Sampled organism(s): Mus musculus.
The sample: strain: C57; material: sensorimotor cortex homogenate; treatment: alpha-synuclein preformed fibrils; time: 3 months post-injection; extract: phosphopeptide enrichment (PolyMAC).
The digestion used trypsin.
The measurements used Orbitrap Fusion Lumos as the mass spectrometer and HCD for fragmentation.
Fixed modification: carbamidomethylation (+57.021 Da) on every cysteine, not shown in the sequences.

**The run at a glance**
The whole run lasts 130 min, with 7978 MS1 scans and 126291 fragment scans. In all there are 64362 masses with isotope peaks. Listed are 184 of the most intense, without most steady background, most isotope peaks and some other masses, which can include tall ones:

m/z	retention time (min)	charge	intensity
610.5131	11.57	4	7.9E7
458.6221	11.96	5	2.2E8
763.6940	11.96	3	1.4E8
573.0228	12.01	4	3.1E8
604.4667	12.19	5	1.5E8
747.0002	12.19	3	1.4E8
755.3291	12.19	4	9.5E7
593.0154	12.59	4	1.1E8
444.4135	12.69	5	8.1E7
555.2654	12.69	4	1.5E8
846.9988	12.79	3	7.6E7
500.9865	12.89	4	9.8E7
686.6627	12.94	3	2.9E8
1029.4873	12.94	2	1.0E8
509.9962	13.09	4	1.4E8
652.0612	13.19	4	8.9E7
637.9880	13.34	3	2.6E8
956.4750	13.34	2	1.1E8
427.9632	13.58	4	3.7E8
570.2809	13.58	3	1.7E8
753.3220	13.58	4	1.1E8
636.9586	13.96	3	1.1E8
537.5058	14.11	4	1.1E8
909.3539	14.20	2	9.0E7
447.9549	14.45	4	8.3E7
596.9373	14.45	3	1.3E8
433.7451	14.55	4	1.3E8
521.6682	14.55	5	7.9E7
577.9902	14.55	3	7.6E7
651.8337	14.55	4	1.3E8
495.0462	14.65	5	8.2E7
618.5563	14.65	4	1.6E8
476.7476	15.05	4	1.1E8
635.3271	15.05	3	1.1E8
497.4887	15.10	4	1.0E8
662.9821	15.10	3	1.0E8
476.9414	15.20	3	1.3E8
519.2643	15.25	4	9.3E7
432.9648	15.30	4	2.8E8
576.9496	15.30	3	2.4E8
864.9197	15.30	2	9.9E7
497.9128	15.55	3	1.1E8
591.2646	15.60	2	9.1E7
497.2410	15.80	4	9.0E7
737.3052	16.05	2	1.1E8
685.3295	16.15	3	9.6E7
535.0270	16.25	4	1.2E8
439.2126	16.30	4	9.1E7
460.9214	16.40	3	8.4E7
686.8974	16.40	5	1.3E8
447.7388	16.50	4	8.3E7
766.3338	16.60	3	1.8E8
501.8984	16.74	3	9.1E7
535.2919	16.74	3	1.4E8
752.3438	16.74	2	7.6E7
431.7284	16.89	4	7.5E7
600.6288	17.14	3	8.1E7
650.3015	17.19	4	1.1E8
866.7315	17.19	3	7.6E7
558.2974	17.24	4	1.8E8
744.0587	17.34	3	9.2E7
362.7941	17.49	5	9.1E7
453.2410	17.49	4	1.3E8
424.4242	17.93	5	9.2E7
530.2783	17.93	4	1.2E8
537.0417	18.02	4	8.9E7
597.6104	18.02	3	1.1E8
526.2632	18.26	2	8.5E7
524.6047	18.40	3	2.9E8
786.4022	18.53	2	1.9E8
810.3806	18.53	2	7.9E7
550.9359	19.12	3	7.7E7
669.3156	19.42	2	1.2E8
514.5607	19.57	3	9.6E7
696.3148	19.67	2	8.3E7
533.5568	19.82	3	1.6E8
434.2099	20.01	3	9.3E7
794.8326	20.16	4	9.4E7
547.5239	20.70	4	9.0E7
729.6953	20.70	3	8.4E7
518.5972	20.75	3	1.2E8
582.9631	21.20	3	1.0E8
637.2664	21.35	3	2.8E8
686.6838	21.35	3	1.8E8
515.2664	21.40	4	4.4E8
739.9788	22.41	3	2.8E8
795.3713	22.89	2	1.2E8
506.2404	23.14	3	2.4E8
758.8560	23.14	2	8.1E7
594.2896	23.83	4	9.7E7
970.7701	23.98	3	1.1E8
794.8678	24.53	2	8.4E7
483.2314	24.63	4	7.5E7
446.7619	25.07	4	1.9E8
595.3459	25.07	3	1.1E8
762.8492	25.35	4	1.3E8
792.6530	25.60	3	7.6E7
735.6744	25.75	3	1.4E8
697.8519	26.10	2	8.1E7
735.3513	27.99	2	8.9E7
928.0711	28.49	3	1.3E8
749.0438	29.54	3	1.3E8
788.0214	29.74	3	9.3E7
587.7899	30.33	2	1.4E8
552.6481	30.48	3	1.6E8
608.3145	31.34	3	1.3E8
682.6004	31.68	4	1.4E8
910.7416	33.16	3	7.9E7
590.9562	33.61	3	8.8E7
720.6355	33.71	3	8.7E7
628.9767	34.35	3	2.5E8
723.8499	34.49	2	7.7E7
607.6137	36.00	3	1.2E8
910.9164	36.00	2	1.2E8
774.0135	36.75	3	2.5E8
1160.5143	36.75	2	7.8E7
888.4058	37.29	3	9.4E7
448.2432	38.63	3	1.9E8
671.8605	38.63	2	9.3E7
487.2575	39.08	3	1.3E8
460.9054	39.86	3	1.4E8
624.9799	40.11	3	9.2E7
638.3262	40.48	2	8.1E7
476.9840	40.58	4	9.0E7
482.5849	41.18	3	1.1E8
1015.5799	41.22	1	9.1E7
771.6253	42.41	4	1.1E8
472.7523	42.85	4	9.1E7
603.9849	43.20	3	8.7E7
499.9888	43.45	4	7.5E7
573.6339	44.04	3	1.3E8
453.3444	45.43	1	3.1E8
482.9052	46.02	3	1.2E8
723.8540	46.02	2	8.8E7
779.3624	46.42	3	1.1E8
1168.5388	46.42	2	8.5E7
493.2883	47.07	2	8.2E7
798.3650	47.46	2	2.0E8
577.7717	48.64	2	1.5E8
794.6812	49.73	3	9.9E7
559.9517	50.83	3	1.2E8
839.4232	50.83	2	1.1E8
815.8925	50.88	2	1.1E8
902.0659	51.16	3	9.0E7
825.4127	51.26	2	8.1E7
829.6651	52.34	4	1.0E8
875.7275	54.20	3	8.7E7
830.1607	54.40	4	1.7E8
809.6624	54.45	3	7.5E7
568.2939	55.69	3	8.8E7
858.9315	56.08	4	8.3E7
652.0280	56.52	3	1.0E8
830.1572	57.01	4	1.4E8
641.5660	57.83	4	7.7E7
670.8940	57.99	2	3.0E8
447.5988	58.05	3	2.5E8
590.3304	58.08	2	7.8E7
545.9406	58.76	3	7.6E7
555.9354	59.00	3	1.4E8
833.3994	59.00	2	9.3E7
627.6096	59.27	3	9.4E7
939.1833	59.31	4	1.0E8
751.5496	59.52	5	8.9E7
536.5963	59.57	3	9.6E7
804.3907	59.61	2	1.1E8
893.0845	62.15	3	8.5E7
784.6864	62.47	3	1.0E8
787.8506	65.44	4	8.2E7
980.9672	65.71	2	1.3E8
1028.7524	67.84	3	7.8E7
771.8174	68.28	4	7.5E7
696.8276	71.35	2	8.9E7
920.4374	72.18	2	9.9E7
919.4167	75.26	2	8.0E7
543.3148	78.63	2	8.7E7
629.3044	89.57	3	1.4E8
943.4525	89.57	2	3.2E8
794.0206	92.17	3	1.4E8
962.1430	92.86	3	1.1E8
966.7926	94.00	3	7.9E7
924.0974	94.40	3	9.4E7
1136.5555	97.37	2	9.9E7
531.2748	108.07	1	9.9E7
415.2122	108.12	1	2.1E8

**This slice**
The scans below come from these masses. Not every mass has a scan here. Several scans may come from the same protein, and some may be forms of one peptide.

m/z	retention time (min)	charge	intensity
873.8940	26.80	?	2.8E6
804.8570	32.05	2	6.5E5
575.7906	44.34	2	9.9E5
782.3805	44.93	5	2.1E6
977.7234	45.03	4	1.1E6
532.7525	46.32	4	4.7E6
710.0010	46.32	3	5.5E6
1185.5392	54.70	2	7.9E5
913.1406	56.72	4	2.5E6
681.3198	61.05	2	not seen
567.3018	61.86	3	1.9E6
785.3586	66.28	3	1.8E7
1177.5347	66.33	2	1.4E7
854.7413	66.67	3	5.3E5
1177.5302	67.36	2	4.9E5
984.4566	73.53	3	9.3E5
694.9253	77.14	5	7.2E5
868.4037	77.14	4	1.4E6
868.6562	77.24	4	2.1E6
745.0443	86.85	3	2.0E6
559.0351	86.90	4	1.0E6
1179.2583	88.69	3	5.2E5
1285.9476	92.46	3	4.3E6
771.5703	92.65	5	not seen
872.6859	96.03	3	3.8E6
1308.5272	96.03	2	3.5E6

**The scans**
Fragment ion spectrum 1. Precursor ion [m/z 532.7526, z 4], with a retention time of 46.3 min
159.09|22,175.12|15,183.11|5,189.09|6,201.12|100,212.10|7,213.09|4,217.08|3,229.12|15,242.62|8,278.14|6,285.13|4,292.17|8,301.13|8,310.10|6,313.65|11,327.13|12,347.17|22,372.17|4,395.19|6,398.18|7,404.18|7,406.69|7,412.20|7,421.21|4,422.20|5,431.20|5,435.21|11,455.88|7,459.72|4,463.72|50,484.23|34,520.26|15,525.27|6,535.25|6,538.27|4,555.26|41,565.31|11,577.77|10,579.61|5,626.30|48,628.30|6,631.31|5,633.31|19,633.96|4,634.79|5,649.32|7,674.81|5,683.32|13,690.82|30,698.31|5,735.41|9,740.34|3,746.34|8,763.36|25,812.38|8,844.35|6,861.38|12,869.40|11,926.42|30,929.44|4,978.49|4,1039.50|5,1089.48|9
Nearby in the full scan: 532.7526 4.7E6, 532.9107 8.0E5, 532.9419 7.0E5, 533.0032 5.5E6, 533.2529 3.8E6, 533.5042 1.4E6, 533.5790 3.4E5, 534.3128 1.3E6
Peptide call: DLYKENPNDLGGWAAHGDR (near certain)
Protein: Reticulon-3 (Rtn3, Q9ES97)
Peak identities:
159.09: imm(W)
175.12: y1
201.12: a2
212.10: internal-NP
229.12: b2
242.62: y4++
278.14: y5++
292.17: internal-YK
301.13: internal-GGW
313.65: y6++
327.13: internal-PND
347.17: y3
398.18: y7-NH3++
406.69: y7++
421.21: internal-YKE
422.20: b7-NH3++
435.21: y8++
455.88: y13+++
463.72: y9++
484.23: y4
520.26: y10++
535.25: internal-YKEN
555.26: y5
577.77: y11++
579.61: y16+++
626.30: y6
631.31: b5-H2O
633.96: y17+++
634.79: y12++
649.32: b5
674.81: y13-NH3++
683.32: y13++
740.34: y14++
746.34: b6-NH3
763.36: b6
812.38: y7
869.40: y8
926.42: y9
1039.50: y10
1089.48: b9

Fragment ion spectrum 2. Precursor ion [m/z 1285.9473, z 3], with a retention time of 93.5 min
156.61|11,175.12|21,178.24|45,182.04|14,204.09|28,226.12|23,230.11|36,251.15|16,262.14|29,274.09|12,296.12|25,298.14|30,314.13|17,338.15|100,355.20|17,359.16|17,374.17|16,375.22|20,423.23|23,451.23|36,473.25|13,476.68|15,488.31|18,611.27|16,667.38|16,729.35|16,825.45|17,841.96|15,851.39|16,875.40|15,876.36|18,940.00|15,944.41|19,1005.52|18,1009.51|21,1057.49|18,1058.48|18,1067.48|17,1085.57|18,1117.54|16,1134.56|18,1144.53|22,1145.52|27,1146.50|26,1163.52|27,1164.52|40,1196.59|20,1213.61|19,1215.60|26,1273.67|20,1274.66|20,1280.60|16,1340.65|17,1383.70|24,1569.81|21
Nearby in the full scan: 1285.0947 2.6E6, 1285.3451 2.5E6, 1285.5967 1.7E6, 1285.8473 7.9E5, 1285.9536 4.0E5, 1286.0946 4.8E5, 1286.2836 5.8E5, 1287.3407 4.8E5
Peptide call: AEHICTYSLS[Phospho]PSELPVASVEKDSPESPFEVIIDK with an M+2 precursor (long shot) or AEHICTYS[Phospho]LSPSELPVASVEKDSPESPFEVIIDK with an M+2 precursor (long shot) or AEHICTYSLSPSELPVASVEKDS[Phospho]PESPFEVIIDK with an M+2 precursor (long shot)
Protein: Reticulon-3 (Rtn3, Q9ES97), if the peptide is right
Peak identities under the best match:
226.12: b4++
262.14: y2
296.12: internal-PSE-H2O
314.13: internal-PSE
338.15: b3
374.17: internal-PFE
375.22: y3
423.23: a4
451.23: b4
488.31: y4
611.27: b5
1057.49: b9-H2O
1058.48: b9-H2O isotope
1273.67: y11
1274.66: y11 isotope

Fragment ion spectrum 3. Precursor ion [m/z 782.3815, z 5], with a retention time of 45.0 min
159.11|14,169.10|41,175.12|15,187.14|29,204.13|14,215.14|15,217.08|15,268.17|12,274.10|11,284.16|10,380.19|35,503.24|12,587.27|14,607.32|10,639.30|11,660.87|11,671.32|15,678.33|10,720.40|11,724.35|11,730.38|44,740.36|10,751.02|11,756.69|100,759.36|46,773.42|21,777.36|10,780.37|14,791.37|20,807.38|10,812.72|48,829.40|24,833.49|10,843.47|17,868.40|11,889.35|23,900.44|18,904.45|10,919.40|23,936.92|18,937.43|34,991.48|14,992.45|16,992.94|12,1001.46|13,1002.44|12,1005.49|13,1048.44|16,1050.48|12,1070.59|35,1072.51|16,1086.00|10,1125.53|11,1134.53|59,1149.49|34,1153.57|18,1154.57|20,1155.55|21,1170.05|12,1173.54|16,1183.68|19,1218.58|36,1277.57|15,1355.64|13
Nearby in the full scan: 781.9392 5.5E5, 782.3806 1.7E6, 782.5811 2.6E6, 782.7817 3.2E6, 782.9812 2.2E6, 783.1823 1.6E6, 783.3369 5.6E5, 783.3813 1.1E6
Peptide call: TKGDTPASAAGDTLSVPAPAVQHEDTIKTECPNTNEGK (near certain)
Protein: a variant or close relative of MICOS complex subunit Mic60 (Immt, Q8CAQ8)
Peak identities:
169.10: internal-PA
187.14: internal-TL-CO
204.13: y2
215.14: internal-TL
217.08: internal-DT
268.17: internal-VPA
274.10: internal-GDT
284.16: internal-SVP
503.24: b5
587.27: b13++
639.30: y11++
678.33: b15-H2O++
724.35: y19+++
740.36: b8-H2O
756.69: y20+++
759.36: y7
780.37: y21+++
812.72: y22+++
829.40: b9
868.40: y15++
900.44: b10
919.40: y8
936.92: y16++
937.43: y16++ isotope
992.45: y17-NH3++
1048.44: y9
1050.48: y18++
1072.51: b12
1086.00: y19++
1125.53: y20-H2O++
1134.53: y20++
1149.49: y10
1154.57: b34+++
1155.55: b13-H2O
1170.05: y21++
1173.54: b13
1218.58: y22++
1277.57: y11
1355.64: b15-H2O

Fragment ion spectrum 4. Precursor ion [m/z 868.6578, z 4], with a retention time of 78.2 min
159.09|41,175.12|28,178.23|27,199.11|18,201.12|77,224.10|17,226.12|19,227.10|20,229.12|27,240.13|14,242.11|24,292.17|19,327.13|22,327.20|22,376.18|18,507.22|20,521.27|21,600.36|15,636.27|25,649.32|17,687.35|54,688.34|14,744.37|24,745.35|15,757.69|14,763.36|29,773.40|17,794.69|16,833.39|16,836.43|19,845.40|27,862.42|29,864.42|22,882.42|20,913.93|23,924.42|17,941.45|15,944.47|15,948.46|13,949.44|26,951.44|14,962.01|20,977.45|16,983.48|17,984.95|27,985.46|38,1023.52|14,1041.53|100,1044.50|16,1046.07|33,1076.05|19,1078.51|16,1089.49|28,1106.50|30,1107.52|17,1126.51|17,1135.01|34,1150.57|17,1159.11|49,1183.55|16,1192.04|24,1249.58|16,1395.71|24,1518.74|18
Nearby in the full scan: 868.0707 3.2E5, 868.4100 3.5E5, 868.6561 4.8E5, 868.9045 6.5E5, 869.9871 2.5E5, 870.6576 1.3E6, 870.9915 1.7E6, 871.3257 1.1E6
Peptide call: DLYKENPNDLGGWAAHGDRESPADLLEMNDK with an M+1 precursor (near certain)
Protein: Reticulon-3 (Rtn3, Q9ES97)
Peak identities:
159.09: imm(W)
201.12: a2
229.12: b2
327.13: internal-PND
376.18: y3
507.22: y4
636.27: y5
649.32: b5
745.35: b6-H2O
763.36: b6
845.40: y15++
862.42: y7
882.42: b16-H2O++
913.93: y16++
941.45: y26+++
949.44: y17++
977.45: y8
984.95: y18++
985.46: y18++ isotope
1089.49: b9
1106.50: y20++
1126.51: y21-NH3++
1135.01: y21++

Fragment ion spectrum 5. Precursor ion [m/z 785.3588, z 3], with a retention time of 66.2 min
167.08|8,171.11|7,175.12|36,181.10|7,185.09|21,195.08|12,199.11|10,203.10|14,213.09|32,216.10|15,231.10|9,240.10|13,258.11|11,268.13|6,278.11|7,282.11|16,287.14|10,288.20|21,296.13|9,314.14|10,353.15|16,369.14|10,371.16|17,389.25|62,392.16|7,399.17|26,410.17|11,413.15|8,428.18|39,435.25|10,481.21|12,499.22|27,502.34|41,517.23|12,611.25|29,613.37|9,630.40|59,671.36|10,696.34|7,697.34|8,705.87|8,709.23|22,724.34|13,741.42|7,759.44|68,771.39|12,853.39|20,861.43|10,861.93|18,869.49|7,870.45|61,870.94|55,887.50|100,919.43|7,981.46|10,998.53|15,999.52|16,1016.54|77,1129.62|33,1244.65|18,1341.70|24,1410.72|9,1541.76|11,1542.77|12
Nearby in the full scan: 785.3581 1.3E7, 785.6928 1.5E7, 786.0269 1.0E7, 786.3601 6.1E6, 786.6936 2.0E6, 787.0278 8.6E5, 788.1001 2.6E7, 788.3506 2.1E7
Peptide call: ETTGGAPTMS[Phospho]PDLEQEQLTIR (near certain)
Protein: Reticulon-3 (Rtn3, Q9ES97)
Peak identities:
171.11: internal-PT-CO
175.12: y1
181.10: internal-PT-H2O
199.11: internal-PT
203.10: a2
213.09: b2-H2O
216.10: internal-TGG
231.10: b2
240.10: internal-EQ-H2O
258.11: internal-EQ
287.14: internal-TGGA
288.20: y2
314.14: b3-H2O
371.16: b4-H2O
389.25: y3
428.18: b5-H2O
435.25: y7-H2O++
499.22: b6-H2O
502.34: y4
517.23: b6
613.37: y5-NH3
630.40: y5
671.36: y11++
705.87: y12-H3PO4++
709.23: internal-PTMS[Phospho]PD
741.42: y6-H2O
759.44: y6
771.39: y13-H3PO4++
869.49: y7-H2O
887.50: y7
919.43: y15++
998.53: y8-H2O
999.52: y8-NH3
1016.54: y8
1129.62: y9
1244.65: y10
1341.70: y11
1410.72: y12-H3PO4
1541.76: y13-H3PO4
1542.77: y13-H3PO4 isotope

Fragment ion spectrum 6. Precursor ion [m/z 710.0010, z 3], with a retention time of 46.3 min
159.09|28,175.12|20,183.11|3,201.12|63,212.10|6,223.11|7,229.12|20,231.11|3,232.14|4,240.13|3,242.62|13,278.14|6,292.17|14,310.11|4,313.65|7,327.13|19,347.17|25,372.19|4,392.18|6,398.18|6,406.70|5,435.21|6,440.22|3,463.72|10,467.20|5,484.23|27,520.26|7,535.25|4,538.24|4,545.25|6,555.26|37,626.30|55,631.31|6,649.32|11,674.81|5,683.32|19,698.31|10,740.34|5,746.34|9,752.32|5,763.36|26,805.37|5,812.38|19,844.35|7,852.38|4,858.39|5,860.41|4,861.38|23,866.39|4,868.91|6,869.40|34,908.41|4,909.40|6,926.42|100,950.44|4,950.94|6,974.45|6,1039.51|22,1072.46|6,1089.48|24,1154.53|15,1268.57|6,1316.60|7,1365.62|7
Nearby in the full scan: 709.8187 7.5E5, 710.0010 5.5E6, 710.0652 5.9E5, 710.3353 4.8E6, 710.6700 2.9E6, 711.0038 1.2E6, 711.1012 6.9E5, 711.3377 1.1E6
Same neutral mass as scan 1, in a different charge state and at about the same time. Shared peaks include that scan's y8, y8++, y9, y9++, y10, y10++, y13++ and y14++.
Peptide call: DLYKENPNDLGGWAAHGDR (near certain)
Protein: Reticulon-3 (Rtn3, Q9ES97)
Peak identities:
159.09: imm(W)
175.12: y1
201.12: a2
212.10: internal-NP
229.12: b2
242.62: y4++
278.14: y5++
292.17: internal-YK
313.65: y6++
327.13: internal-PND
347.17: y3
372.19: internal-KEN
392.18: b3
398.18: y7-NH3++
406.70: y7++
435.21: y8++
440.22: internal-PNDL
463.72: y9++
467.20: y4-NH3
484.23: y4
520.26: y10++
535.25: internal-YKEN
538.24: y5-NH3
545.25: b9++
555.26: y5
626.30: y6
631.31: b5-H2O
649.32: b5
674.81: y13-NH3++
683.32: y13++
740.34: y14++
746.34: b6-NH3
763.36: b6
812.38: y7
852.38: y8-NH3
860.41: b7
868.91: y16++
869.40: y8
908.41: y9-H2O
909.40: y9-NH3
926.42: y9
950.44: y17++
950.94: y17++ isotope
974.45: b8
1039.51: y10
1072.46: b9-NH3
1089.48: b9
1154.53: y11
1268.57: y12
1316.60: b12
1365.62: y13

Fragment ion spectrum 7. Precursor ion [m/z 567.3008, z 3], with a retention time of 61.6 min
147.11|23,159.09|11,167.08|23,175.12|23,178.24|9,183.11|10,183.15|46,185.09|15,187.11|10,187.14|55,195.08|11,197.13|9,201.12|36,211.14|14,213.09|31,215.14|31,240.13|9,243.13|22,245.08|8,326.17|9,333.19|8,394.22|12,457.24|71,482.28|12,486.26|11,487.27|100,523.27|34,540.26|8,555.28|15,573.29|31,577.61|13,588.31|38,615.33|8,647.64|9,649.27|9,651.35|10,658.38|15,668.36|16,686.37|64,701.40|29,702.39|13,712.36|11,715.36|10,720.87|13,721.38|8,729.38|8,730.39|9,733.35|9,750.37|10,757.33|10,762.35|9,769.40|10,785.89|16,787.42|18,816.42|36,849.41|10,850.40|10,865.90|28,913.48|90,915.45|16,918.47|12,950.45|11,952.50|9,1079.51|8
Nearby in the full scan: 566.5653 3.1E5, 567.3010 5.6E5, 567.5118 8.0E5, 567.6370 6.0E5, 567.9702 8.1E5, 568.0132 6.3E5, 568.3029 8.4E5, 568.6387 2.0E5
Peptide call: KELDSITPDITPGWK (near certain)
Protein: MICOS complex subunit Mic60 (Immt, Q8CAQ8)
Peak identities:
147.11: y1
159.09: imm(W)
183.11: internal-SI-H2O
185.09: internal-PD-CO
187.14: internal-IT-CO
197.13: internal-IT-H2O
201.12: internal-SI
213.09: internal-PD
215.14: internal-IT
240.13: b2-H2O
243.13: internal-EL
326.17: internal-PDI
333.19: y2
394.22: b7++
457.24: y8++
486.26: b4
487.27: y4
555.28: b5-H2O
573.29: b5
588.31: y5
658.38: a6
668.36: b6-H2O
686.37: b6
701.40: y6
769.40: b7-H2O
787.42: b7
816.42: y7
913.48: y8

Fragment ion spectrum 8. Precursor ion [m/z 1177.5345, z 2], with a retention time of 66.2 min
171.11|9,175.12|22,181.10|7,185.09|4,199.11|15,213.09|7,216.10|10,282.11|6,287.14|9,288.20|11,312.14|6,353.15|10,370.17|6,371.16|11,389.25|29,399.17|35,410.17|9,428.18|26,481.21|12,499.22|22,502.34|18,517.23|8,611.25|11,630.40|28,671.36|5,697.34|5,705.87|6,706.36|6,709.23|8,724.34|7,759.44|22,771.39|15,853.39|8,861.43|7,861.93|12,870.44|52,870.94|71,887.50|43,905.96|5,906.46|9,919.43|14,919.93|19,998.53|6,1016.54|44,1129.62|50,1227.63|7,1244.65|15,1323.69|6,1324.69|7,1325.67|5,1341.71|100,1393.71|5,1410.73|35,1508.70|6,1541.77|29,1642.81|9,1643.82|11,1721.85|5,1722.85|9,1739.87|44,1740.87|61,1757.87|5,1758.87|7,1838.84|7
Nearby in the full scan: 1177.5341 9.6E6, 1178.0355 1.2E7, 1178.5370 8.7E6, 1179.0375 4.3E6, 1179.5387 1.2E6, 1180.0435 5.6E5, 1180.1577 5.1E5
The same neutral mass as scan 5, in a different charge state and at about the same time. Recurring here: scan 5's y6, y7, y8, y9, y10, y11, y11++ and y15++.
Peptide call: ETTGGAPTMS[Phospho]PDLEQEQLTIR (near certain)
Protein: Reticulon-3 (Rtn3, Q9ES97)
Peak identities:
171.11: internal-PT-CO
175.12: y1
181.10: internal-PT-H2O
199.11: internal-PT
213.09: b2-H2O
216.10: internal-TGG
287.14: internal-TGGA
288.20: y2
371.16: b4-H2O
389.25: y3
428.18: b5-H2O
499.22: b6-H2O
502.34: y4
517.23: b6
630.40: y5
671.36: y11++
705.87: y12-H3PO4++
706.36: y12-H3PO4++ isotope
709.23: internal-PTMS[Phospho]PD
759.44: y6
771.39: y13-H3PO4++
870.44: y15-H3PO4++
870.94: y15-H3PO4++ isotope
887.50: y7
905.96: y16-H3PO4++
906.46: y16-H3PO4++ isotope
919.43: y15++
919.93: y15++ isotope
998.53: y8-H2O
1016.54: y8
1129.62: y9
1227.63: y10-NH3
1244.65: y10
1323.69: y11-H2O
1324.69: y11-NH3
1341.71: y11
1410.73: y12-H3PO4
1508.70: y12
1541.77: y13-H3PO4
1642.81: y14-H3PO4
1643.82: y14-H3PO4 isotope
1739.87: y15-H3PO4
1740.87: y15-H3PO4 isotope

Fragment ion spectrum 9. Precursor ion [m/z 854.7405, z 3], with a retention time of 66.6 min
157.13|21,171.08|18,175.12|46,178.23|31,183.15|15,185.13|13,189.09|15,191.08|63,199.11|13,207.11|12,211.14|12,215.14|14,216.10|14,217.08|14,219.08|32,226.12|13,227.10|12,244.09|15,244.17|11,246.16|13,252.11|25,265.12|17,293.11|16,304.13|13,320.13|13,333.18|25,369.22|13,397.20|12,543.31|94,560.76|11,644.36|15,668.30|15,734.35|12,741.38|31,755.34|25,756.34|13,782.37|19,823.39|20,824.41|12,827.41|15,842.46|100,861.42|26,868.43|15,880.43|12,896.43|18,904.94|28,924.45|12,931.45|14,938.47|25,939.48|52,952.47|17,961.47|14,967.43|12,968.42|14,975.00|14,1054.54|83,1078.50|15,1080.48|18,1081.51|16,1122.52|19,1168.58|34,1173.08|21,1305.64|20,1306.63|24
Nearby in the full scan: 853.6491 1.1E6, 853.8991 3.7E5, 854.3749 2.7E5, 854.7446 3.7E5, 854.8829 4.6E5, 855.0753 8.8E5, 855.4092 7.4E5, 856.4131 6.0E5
Peptide call: SMTSSFLSSSEIHNPDPTTPLGEK (near certain)
Protein: Reticulon-3 (Rtn3, Q9ES97)
Peak identities:
171.08: internal-TS-H2O
183.15: internal-PL-CO
189.09: internal-TS
191.08: a2
199.11: internal-PT
211.14: internal-PL
217.08: internal-SE
219.08: b2
252.11: internal-HN
320.13: b3
333.18: y3
543.31: y5
644.36: y6
842.46: y8
861.42: y16++
896.43: y17-NH3++
904.94: y17++
939.48: y9-H2O
952.47: y18-H2O++
961.47: y18++
1054.54: y10
1168.58: y11
1305.64: y12

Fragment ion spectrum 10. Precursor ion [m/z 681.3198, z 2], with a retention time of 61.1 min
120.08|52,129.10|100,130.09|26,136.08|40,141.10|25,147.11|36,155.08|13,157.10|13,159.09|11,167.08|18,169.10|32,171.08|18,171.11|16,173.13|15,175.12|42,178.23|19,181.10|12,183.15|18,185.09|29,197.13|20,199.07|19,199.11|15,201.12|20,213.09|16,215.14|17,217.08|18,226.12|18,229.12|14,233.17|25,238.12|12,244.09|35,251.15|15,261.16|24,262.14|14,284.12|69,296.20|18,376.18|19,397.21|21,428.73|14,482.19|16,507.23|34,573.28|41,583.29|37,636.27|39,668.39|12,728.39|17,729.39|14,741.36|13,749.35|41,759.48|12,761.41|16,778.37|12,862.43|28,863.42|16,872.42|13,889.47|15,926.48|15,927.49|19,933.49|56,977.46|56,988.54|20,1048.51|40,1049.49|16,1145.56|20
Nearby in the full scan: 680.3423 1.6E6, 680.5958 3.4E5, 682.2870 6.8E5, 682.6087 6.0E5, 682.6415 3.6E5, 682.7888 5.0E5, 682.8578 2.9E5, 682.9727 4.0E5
Peptide call: ESPADLLEMNDK (near certain)
Protein: Reticulon-3 (Rtn3, Q9ES97)
Peak identities:
129.10: y1-H2O
130.09: y1-NH3
147.11: y1
199.07: b2-H2O
217.08: b2
262.14: y2
284.12: internal-PAD
376.18: y3
397.21: internal-PADL
482.19: b5-H2O
507.23: y4
573.28: y10++
636.27: y5
749.35: y6
862.43: y7
977.46: y8
1048.51: y9
1145.56: y10

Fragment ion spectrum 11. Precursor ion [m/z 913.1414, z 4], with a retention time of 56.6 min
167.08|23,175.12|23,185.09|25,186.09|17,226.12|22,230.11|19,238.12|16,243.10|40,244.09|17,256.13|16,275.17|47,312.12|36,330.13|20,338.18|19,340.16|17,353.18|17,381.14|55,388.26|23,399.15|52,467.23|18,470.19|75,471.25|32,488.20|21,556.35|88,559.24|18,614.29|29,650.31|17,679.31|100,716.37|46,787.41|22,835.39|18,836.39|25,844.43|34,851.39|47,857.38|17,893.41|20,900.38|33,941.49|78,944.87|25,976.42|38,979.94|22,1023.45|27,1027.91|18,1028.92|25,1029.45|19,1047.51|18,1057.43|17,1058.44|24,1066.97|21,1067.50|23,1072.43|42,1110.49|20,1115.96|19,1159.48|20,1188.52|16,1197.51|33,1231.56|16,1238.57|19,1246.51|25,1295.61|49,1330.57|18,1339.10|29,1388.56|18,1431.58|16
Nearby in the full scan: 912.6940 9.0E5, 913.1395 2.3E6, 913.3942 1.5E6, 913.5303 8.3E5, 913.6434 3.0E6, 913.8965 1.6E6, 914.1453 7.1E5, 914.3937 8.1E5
Peptide call: AESSAATQS[Phospho]PSVSSSSSGAEPSALGGGGGS[Phospho]PGACPALGAK (long shot) or AESS[Phospho]AATQSPSVSSSSSGAEPSALGGGGGS[Phospho]PGACPALGAK (long shot)
Protein: Reticulon-3 (Rtn3, Q9ES97), if the peptide is right
Peak identities under the best match:
226.12: internal-PGA
230.11: internal-SAA
238.12: internal-PSA-H2O
256.13: internal-PSA
275.17: y3
388.26: y4
471.25: y10++
556.35: y6
716.37: y7
787.41: y8
844.43: y9
941.49: y10
1295.61: y16-H3PO4

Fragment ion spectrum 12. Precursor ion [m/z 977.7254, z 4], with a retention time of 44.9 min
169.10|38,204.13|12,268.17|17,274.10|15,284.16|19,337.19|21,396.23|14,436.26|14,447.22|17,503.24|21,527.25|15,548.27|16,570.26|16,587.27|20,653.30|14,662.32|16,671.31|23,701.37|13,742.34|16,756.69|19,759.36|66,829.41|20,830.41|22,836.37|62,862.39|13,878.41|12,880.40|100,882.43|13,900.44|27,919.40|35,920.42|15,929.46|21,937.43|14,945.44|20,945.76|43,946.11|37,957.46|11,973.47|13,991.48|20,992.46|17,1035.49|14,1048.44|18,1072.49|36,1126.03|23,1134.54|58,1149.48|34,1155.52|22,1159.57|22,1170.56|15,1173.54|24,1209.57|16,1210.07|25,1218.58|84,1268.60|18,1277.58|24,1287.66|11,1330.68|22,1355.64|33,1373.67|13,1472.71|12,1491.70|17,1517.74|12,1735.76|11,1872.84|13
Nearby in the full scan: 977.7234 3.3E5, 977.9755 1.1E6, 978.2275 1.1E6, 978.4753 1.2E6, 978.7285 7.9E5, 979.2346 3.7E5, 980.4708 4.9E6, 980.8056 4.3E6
The same neutral mass as scan 3, in a different charge state and at about the same time. Recurring here: that scan's y7, y8, y9, y10, y11, y20++, y20+++ and y22++.
Peptide call: TKGDTPASAAGDTLSVPAPAVQHEDTIKTECPNTNEGK (near certain)
Protein: a variant or close relative of MICOS complex subunit Mic60 (Immt, Q8CAQ8)
Peak identities:
169.10: internal-PA
204.13: y2
268.17: internal-VPA
274.10: internal-GDT
284.16: internal-SVP
337.19: internal-PAPA
396.23: internal-PAVQ
436.26: internal-PAPAV
447.22: y4
503.24: b5
548.27: y5
587.27: b13++
662.32: y6
742.34: y7-NH3
756.69: y20+++
759.36: y7
829.41: b9
830.41: b9 isotope
882.43: b10-H2O
900.44: b10
919.40: y8
957.46: b11
973.47: parent-NH3++++
992.46: y17-NH3++
1048.44: y9
1072.49: b12
1126.03: y20-NH3++
1134.54: y20++
1149.48: y10
1155.52: b13-H2O
1173.54: b13
1209.57: y22-H2O++
1210.07: y22-NH3++
1218.58: y22++
1268.60: b14-H2O
1277.58: y11
1355.64: b15-H2O
1373.67: b15
1472.71: b16
1491.70: y13
1735.76: y15
1872.84: y16

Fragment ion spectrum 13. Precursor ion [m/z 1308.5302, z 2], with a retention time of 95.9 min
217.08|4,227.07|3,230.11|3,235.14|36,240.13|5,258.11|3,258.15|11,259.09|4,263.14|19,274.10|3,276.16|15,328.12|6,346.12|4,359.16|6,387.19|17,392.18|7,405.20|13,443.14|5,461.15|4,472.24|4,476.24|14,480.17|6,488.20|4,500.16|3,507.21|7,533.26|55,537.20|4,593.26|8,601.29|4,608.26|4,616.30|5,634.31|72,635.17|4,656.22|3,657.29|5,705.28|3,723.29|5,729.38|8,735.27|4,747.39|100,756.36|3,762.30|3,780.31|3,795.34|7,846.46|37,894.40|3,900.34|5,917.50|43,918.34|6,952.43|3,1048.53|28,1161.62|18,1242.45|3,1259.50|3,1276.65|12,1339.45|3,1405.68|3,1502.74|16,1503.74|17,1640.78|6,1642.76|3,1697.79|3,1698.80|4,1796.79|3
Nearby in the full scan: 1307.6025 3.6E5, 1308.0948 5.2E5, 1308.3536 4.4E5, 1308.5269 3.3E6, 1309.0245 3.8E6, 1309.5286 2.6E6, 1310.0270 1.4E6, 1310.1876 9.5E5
Peptide call: YVEDTDGS[Phospho]S[Phospho]PEDLMAVLTGAEEK (very likely)
Protein: Reticulon-3 (Rtn3, Q9ES97)
Peak identities:
217.08: internal-DT
230.11: internal-TGA
235.14: a2
258.11: internal-GAE
258.15: y2-H2O
259.09: internal-EE
263.14: b2
276.16: y2
328.12: internal-EDT-H2O
346.12: internal-EDT
359.16: internal-TGAE
387.19: y3-H2O
392.18: b3
405.20: y3
461.15: internal-EDTD
476.24: y4
507.21: b4
533.26: y5
608.26: b5
616.30: y6-H2O
634.31: y6
657.29: internal-PEDLMA
705.28: b6-H2O
723.29: b6
729.38: y7-H2O
747.39: y7
762.30: b7-H2O
780.31: b7
846.46: y8
917.50: y9
1048.53: y10
1161.62: y11
1276.65: y12
1502.74: y14
1503.74: y14 isotope

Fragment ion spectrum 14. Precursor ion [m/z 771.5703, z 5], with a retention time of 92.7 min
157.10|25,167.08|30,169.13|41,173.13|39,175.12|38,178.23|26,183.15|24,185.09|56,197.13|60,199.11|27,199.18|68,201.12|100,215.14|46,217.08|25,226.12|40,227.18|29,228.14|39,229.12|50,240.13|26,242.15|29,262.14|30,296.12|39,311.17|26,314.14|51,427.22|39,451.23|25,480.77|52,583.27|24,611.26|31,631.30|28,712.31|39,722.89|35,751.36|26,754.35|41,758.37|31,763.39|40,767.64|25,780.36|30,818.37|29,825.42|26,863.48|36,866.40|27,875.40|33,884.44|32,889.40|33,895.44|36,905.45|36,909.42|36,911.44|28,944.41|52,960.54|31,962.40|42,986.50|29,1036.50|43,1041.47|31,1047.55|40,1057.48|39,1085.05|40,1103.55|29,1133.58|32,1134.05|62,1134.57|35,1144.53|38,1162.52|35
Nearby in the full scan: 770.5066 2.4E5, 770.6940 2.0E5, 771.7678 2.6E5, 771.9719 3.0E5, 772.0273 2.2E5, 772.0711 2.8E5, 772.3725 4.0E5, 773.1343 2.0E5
Peptide call: AEHICTYSLSPSELPVASVEKDS[Phospho]PESPFEVIIDK (toss-up) or AEHICTYSLSPSELPVAS[Phospho]VEKDSPESPFEVIIDK (long shot) or AEHICTYSLSPS[Phospho]ELPVASVEKDSPESPFEVIIDK (long shot) or AEHICTYSLSPSELPVASVEKDSPES[Phospho]PFEVIIDK (long shot)
Protein: Reticulon-3 (Rtn3, Q9ES97)
Peak identities under the best match:
226.12: b4++
262.14: y2
296.12: internal-PSE-H2O
314.14: internal-PSE
451.23: b4
480.77: y8++
611.26: b5
712.31: b6
863.48: y7
944.41: b8-H2O
960.54: y8
962.40: b8
986.50: y18-H3PO4++
1047.55: y9
1057.48: b9-H2O
1162.52: b10

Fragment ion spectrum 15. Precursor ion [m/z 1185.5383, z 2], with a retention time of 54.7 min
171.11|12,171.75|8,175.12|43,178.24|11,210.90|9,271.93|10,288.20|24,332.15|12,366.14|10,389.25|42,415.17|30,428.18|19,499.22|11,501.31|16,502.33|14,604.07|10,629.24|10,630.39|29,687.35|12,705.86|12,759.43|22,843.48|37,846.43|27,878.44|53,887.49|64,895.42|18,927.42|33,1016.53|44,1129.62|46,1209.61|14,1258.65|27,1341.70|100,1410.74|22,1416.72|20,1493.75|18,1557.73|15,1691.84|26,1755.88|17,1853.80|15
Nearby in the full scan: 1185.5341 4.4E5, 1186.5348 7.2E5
Compared with scan 5, this peptide measures about 16.01 Da heavier. Shared peaks include scan 5's y3, y4, y5, y6, y7, y8, y9 and y11. Shifted by that mass, divided by the ion's charge: that scan's y15++ to 927.42.
Peptide call: ETTGGAPTM[Oxidation]S[Phospho]PDLEQEQLTIR (near certain)
Protein: Reticulon-3 (Rtn3, Q9ES97)
Peak identities:
175.12: y1
288.20: y2
389.25: y3
428.18: b5-H2O
499.22: b6-H2O
502.33: y4
630.39: y5
705.86: y12-H3PO4++
759.43: y6
878.44: y15-H3PO4++
887.49: y7
895.42: y15-CH4SO++
927.42: y15++
1016.53: y8
1129.62: y9
1341.70: y11

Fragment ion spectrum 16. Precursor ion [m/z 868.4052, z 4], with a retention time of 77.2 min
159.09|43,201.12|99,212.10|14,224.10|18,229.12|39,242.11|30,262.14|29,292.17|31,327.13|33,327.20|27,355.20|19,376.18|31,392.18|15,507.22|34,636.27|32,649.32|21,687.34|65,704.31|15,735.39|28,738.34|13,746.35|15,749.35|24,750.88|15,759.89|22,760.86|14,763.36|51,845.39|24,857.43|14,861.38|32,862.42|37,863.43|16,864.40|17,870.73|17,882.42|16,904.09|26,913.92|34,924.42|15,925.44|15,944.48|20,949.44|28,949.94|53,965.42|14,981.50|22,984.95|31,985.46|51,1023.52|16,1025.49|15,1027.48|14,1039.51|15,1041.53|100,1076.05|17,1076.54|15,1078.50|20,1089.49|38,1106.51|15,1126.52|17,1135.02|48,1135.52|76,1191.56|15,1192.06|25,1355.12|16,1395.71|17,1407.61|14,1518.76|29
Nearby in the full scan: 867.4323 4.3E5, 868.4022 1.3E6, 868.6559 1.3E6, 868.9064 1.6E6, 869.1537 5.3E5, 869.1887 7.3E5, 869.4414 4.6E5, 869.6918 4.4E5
Against scan 1, the neutral mass is about 1342.61 Da heavier. The peaks in common include that scan's b2, b5, b6 and b9. Moved by the same mass, divided by the ion's charge: that scan's y4++ to 913.92 (y16++ here), y5++ to 949.44 (y17++ here), y6++ to 984.95 (y18++ here), y8++ to 1106.51 (y20++ here), y9++ to 1135.02 (y21++ here).
Peptide call: DLYKENPNDLGGWAAHGDRESPADLLEMNDK (near certain)
Protein: Reticulon-3 (Rtn3, Q9ES97)
Peak identities:
159.09: imm(W)
201.12: a2
229.12: b2
262.14: y2
327.13: internal-PND
376.18: y3
392.18: b3
507.22: y4
636.27: y5
649.32: b5
749.35: y6
763.36: b6
845.39: y15++
882.42: b16-H2O++
913.92: y16++
949.44: y17++
949.94: y17++ isotope
984.95: y18++
985.46: y18++ isotope
1089.49: b9
1106.51: y20++
1126.52: y21-NH3++
1135.02: y21++
1135.52: y21++ isotope
1191.56: y22++
1192.06: y22++ isotope

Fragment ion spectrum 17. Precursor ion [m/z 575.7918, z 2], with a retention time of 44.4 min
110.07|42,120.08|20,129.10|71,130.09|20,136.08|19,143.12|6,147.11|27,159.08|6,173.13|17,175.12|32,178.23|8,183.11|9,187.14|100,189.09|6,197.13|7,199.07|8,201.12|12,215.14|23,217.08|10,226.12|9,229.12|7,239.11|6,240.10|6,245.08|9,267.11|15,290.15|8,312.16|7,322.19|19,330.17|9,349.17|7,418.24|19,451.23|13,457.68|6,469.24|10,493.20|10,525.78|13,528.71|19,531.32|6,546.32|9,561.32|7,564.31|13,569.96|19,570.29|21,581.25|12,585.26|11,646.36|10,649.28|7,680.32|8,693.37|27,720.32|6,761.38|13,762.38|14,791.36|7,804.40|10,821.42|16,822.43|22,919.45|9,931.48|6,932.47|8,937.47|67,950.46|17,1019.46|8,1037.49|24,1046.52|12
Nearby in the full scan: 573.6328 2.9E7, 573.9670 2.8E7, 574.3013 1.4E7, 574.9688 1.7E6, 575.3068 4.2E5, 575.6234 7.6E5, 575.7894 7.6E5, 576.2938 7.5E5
Peptide call: LSEQELEFR (near certain)
Protein: MICOS complex subunit Mic60 (Immt, Q8CAQ8)
Peak identities:
120.08: imm(F)
173.13: a2
175.12: y1
183.11: b2-H2O
201.12: b2
312.16: b3-H2O
322.19: y2
330.17: b3
451.23: y3
564.31: y4
693.37: y5
804.40: y6-NH3
821.42: y6
950.46: y7
1037.49: y8
Likely interfering peptide: HEWQVNGLDDIKDR [z=3] - b2 267.11, y2 290.15, b4 581.25, y5 646.36, b5 680.32, y6 761.38, y8 931.48

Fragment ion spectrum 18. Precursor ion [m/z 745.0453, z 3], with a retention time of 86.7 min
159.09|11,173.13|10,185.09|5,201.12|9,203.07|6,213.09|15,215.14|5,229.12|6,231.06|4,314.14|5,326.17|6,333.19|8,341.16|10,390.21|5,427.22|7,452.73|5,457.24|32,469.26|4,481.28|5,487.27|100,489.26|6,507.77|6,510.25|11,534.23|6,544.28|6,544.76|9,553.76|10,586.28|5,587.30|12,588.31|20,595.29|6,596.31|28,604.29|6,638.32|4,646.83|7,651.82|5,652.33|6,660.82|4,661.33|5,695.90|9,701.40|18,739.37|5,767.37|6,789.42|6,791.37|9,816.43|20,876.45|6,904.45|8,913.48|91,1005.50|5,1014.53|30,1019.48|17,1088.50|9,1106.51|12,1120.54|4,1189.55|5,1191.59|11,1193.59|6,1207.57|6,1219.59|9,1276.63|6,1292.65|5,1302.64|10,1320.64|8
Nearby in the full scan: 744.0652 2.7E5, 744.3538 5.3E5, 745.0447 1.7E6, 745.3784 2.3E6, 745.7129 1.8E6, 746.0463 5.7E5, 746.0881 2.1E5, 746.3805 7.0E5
Compared with scan 7, the neutral mass is about 533.23 Da heavier. Recurring here: scan 7's y2, y4, y5, y6, y7, y8 and y8++. Shifted by that mass, divided by the ion's charge: that scan's b4 to 1019.48 (b8 here), b5 to 1106.51 (b9 here), b6 to 1219.59 (b10 here), b7 to 1320.64 (b11 here), b7++ to 660.82 (b11++ here).
Peptide call: DDFRKELDSITPDITPGWK (near certain)
Protein: MICOS complex subunit Mic60 (Immt, Q8CAQ8)
Peak identities:
159.09: imm(W)
173.13: internal-SI-CO
185.09: internal-PD-CO
201.12: internal-SI
203.07: a2
213.09: internal-PD
215.14: internal-IT
229.12: internal-LD
231.06: b2
314.14: internal-TPD
326.17: internal-PDI
333.19: y2
341.16: internal-PGW
390.21: y3
427.22: internal-ITPD
452.73: b7++
457.24: y8++
469.26: y4-H2O
487.27: y4
507.77: y9++
510.25: b8++
534.23: b4
553.76: b9++
588.31: y5
651.82: b11-H2O++
652.33: b11-H2O++ isotope
660.82: b11++
661.33: b11++ isotope
701.40: y6
739.37: parent-NH3+++
791.37: b6
816.43: y7
876.45: a7
904.45: b7
913.48: y8
1014.53: y9
1019.48: b8
1088.50: b9-H2O
1106.51: b9
1219.59: b10
1292.65: a11
1302.64: b11-H2O
1320.64: b11

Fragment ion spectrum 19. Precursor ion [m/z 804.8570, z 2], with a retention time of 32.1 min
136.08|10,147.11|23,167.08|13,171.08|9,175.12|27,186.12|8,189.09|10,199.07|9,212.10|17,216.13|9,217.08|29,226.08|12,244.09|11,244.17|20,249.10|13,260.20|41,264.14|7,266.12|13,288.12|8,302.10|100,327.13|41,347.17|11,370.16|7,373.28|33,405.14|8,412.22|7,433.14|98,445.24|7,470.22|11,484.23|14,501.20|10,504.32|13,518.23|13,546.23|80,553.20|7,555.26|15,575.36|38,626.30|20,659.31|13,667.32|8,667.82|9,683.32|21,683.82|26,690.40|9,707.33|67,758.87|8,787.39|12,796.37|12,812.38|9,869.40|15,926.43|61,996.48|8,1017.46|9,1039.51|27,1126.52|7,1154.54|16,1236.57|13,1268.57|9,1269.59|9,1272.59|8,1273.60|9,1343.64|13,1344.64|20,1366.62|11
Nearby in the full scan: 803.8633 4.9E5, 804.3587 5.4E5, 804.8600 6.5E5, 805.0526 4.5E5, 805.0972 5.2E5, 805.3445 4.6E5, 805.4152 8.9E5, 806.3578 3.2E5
Against scan 6, this peptide measures about 519.28 Da lighter. The peaks in common include that scan's y6, y7, y8, y9, y10, y11, y12 and y13++.
Peptide call: ENPNDLGGWAAHGDR (very likely)
Protein: Reticulon-3 (Rtn3, Q9ES97)
Peak identities:
175.12: y1
226.08: b2-H2O
244.09: b2
266.12: internal-AHG
327.13: internal-PND
347.17: y3
484.23: y4
553.20: b5-NH3
555.26: y5
626.30: y6
683.32: y13++
683.82: y13++ isotope
812.38: y7
869.40: y8
926.43: y9
1039.51: y10
1154.54: y11
1268.57: y12

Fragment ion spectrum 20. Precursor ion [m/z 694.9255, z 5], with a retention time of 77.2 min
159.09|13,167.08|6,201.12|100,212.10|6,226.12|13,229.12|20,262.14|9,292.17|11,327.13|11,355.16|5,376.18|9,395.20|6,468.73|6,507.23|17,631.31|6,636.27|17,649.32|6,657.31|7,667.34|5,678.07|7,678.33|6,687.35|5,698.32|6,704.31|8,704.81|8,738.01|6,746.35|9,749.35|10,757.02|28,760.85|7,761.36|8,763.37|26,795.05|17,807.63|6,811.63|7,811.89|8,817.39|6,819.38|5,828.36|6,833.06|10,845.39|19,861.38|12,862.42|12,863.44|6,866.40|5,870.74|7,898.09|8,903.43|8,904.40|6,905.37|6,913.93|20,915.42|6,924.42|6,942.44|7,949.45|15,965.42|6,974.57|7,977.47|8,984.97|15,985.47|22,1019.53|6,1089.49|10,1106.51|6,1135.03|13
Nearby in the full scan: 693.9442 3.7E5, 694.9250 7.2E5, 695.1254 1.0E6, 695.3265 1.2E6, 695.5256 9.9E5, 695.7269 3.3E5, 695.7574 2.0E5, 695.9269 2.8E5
Same neutral mass as scan 16, in a different charge state and at about the same time. Recurring here: that scan's y5, y6, y15++, y16++, y17++, y18++, y20++ and y21++.
Peptide call: DLYKENPNDLGGWAAHGDRESPADLLEMNDK (near certain)
Protein: Reticulon-3 (Rtn3, Q9ES97)
Peak identities:
159.09: imm(W)
201.12: a2
212.10: internal-NP
229.12: b2
262.14: y2
292.17: internal-YK
327.13: internal-PND
376.18: y3
507.23: y4
631.31: b5-H2O
636.27: y5
649.32: b5
738.01: y20+++
746.35: b6-NH3
749.35: y6
757.02: y21+++
763.37: b6
833.06: y23+++
845.39: y15++
903.43: y25+++
913.93: y16++
949.45: y17++
977.47: y8
984.97: y18++
985.47: y18++ isotope
1089.49: b9
1106.51: y20++
1135.03: y21++

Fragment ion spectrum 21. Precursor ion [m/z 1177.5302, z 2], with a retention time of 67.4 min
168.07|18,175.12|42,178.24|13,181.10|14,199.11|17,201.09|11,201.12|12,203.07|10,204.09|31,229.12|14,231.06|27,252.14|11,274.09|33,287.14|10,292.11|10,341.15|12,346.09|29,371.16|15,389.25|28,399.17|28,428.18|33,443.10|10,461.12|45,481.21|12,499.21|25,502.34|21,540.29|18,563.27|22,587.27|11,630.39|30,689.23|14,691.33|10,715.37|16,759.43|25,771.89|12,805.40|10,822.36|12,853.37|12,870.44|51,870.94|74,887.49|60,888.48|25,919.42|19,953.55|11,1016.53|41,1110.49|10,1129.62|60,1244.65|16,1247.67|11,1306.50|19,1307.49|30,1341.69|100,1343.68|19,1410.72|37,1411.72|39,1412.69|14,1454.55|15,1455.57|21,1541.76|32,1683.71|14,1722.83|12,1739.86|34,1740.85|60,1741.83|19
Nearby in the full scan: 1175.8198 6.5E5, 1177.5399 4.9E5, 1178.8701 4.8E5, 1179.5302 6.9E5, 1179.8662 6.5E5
Same precursor as scan 8. Recurring here: that scan's y5, y6, y7, y8, y9, y10, y11 and y15++.
Peptide call: ETTGGAPTMS[Phospho]PDLEQEQLTIR (near certain)
Protein: Reticulon-3 (Rtn3, Q9ES97)
Peak identities:
175.12: y1
181.10: internal-PT-H2O
199.11: internal-PT
201.12: internal-DL-CO
229.12: internal-DL
287.14: internal-TGGA
371.16: b4-H2O
389.25: y3
428.18: b5-H2O
499.21: b6-H2O
502.34: y4
630.39: y5
759.43: y6
870.44: y15-H3PO4++
870.94: y15-H3PO4++ isotope
887.49: y7
919.42: y15++
1016.53: y8
1129.62: y9
1244.65: y10
1341.69: y11
1410.72: y12-H3PO4
1411.72: y12-H3PO4 isotope
1541.76: y13-H3PO4
1739.86: y15-H3PO4
1740.85: y15-H3PO4 isotope

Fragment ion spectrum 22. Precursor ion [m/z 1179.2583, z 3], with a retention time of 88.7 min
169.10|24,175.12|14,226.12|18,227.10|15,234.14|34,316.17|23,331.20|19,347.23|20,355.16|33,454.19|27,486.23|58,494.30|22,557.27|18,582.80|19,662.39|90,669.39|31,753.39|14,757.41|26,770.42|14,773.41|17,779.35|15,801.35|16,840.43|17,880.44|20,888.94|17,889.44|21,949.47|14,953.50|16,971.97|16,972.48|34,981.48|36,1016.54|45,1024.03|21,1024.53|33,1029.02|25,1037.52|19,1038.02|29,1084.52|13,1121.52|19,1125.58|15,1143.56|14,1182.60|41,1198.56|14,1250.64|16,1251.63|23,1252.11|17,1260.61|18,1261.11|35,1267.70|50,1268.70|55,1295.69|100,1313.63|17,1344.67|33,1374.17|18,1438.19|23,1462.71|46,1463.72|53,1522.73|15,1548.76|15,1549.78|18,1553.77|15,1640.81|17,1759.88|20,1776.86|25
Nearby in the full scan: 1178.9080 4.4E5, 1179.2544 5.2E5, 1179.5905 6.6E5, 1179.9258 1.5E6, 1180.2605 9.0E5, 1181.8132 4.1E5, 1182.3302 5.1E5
Peptide call: DRVDAPVSLATGIPCSHPSIPDSFPEQPAFLSK (near certain)
Protein: Reticulon-3 (Rtn3, Q9ES97)
Peak identities:
169.10: internal-AP
226.12: internal-QP
227.10: internal-PE
234.14: y2
316.17: internal-PAF
347.23: y3
355.16: internal-PEQ
486.23: b4
494.30: y4
557.27: b5
582.80: b12-H2O++
662.39: y6
753.39: b7
773.41: y7-NH3
840.43: b8
880.44: y16++
888.94: b17++
889.44: b17++ isotope
953.50: b9
971.97: b19-H2O++
972.48: b19-H2O++ isotope
1016.54: y9
1024.53: b10
1029.02: b20-NH3++
1037.52: b20++
1038.02: b20++ isotope
1125.58: b11
1143.56: b22++
1182.60: b12
1250.64: y11
1251.63: y11 isotope
1252.11: b24-NH3++
1260.61: b24++
1261.11: b24++ isotope
1267.70: a13
1268.70: a13 isotope
1295.69: b13
1462.71: y13
1463.72: y13 isotope
1759.88: y16
1776.86: b17

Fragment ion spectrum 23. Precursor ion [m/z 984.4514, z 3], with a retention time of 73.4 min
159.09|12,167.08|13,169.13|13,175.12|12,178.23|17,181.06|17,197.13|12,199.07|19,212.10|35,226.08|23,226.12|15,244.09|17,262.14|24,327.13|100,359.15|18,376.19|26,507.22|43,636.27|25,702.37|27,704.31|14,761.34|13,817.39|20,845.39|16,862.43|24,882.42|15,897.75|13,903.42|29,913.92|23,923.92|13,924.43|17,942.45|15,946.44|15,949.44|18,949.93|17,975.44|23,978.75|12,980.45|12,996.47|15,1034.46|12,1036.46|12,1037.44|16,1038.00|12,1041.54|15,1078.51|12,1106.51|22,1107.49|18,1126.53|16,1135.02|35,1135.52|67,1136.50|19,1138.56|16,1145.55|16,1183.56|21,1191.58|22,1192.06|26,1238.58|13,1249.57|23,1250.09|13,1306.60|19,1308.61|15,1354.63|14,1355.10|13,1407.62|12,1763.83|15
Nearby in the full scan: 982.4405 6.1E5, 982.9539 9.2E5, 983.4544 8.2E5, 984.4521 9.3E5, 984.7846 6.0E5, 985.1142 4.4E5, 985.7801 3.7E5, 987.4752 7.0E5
Relative to scan 20, this peptide measures about 519.26 Da lighter. The peaks in common include that scan's y4, y5, y15++, y16++, y17++, y20++, y21++ and y25+++.
Peptide call: ENPNDLGGWAAHGDRESPADLLEMNDK (near certain)
Protein: Reticulon-3 (Rtn3, Q9ES97)
Peak identities:
159.09: imm(W)
226.08: b2-H2O
244.09: b2
262.14: y2
327.13: internal-PND
359.15: y3-NH3
376.19: y3
507.22: y4
636.27: y5
845.39: y15++
862.43: y7
903.42: y25+++
913.92: y16++
949.44: y17++
1036.46: b10-H2O
1037.44: b10-NH3
1106.51: y20++
1107.49: b11-H2O
1135.02: y21++
1135.52: y21++ isotope
1145.55: y10
1191.58: y22++
1354.63: y25++

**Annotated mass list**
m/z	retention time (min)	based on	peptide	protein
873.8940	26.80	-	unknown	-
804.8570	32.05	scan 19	ENPNDLGGWAAHGDR	Rtn3
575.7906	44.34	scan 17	LSEQELEFR	Immt
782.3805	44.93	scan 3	TKGDTPASAAGDTLSVPAPAVQHEDTIKTECPNTNEGK	a variant or close relative of Immt
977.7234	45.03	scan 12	TKGDTPASAAGDTLSVPAPAVQHEDTIKTECPNTNEGK	a variant or close relative of Immt
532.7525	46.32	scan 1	DLYKENPNDLGGWAAHGDR	Rtn3
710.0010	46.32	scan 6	DLYKENPNDLGGWAAHGDR	Rtn3
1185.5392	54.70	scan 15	ETTGGAPTM[Oxidation]S[Phospho]PDLEQEQLTIR	Rtn3
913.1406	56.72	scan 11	AESSAATQS[Phospho]PSVSSSSSGAEPSALGGGGGS[Phospho]PGACPALGAK (only a guess)	Rtn3, if the peptide is right
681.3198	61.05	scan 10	ESPADLLEMNDK	Rtn3
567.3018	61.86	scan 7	KELDSITPDITPGWK	Immt
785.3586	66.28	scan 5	ETTGGAPTMS[Phospho]PDLEQEQLTIR	Rtn3
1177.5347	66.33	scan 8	ETTGGAPTMS[Phospho]PDLEQEQLTIR	Rtn3
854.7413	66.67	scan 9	SMTSSFLSSSEIHNPDPTTPLGEK	Rtn3
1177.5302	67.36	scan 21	ETTGGAPTMS[Phospho]PDLEQEQLTIR	Rtn3
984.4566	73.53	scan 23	ENPNDLGGWAAHGDRESPADLLEMNDK	Rtn3
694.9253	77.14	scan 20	DLYKENPNDLGGWAAHGDRESPADLLEMNDK	Rtn3
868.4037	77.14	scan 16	DLYKENPNDLGGWAAHGDRESPADLLEMNDK	Rtn3
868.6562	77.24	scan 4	DLYKENPNDLGGWAAHGDRESPADLLEMNDK with an M+1 precursor	Rtn3
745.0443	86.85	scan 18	DDFRKELDSITPDITPGWK	Immt
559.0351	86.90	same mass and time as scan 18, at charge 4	DDFRKELDSITPDITPGWK	Immt
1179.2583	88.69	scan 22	DRVDAPVSLATGIPCSHPSIPDSFPEQPAFLSK	Rtn3
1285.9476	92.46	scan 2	AEHICTYSLS[Phospho]PSELPVASVEKDSPESPFEVIIDK with an M+2 precursor (only a guess)	Rtn3, if the peptide is right
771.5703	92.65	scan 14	AEHICTYSLSPSELPVASVEKDS[Phospho]PESPFEVIIDK (site uncertain)	Rtn3
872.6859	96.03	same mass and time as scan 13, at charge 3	YVEDTDGS[Phospho]S[Phospho]PEDLMAVLTGAEEK	Rtn3
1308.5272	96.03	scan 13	YVEDTDGS[Phospho]S[Phospho]PEDLMAVLTGAEEK	Rtn3

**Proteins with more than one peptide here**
- Scans 1, 4, 5, 6, 8, 9, 10, 13, 14, 15, 16, 19, 20, 21, 22 and 23: 10 peptides of Reticulon-3 (Rtn3, Q9ES97). These scans cover residues 82-105, 139-171, 208-241, 250-280, 589-611 and 664-684 of its 964 residues. Scans 2 and 11 may belong here too.
- Scans 3, 7, 12, 17 and 18: 4 peptides of MICOS complex subunit Mic60 (Immt, Q8CAQ8) or of its close relatives.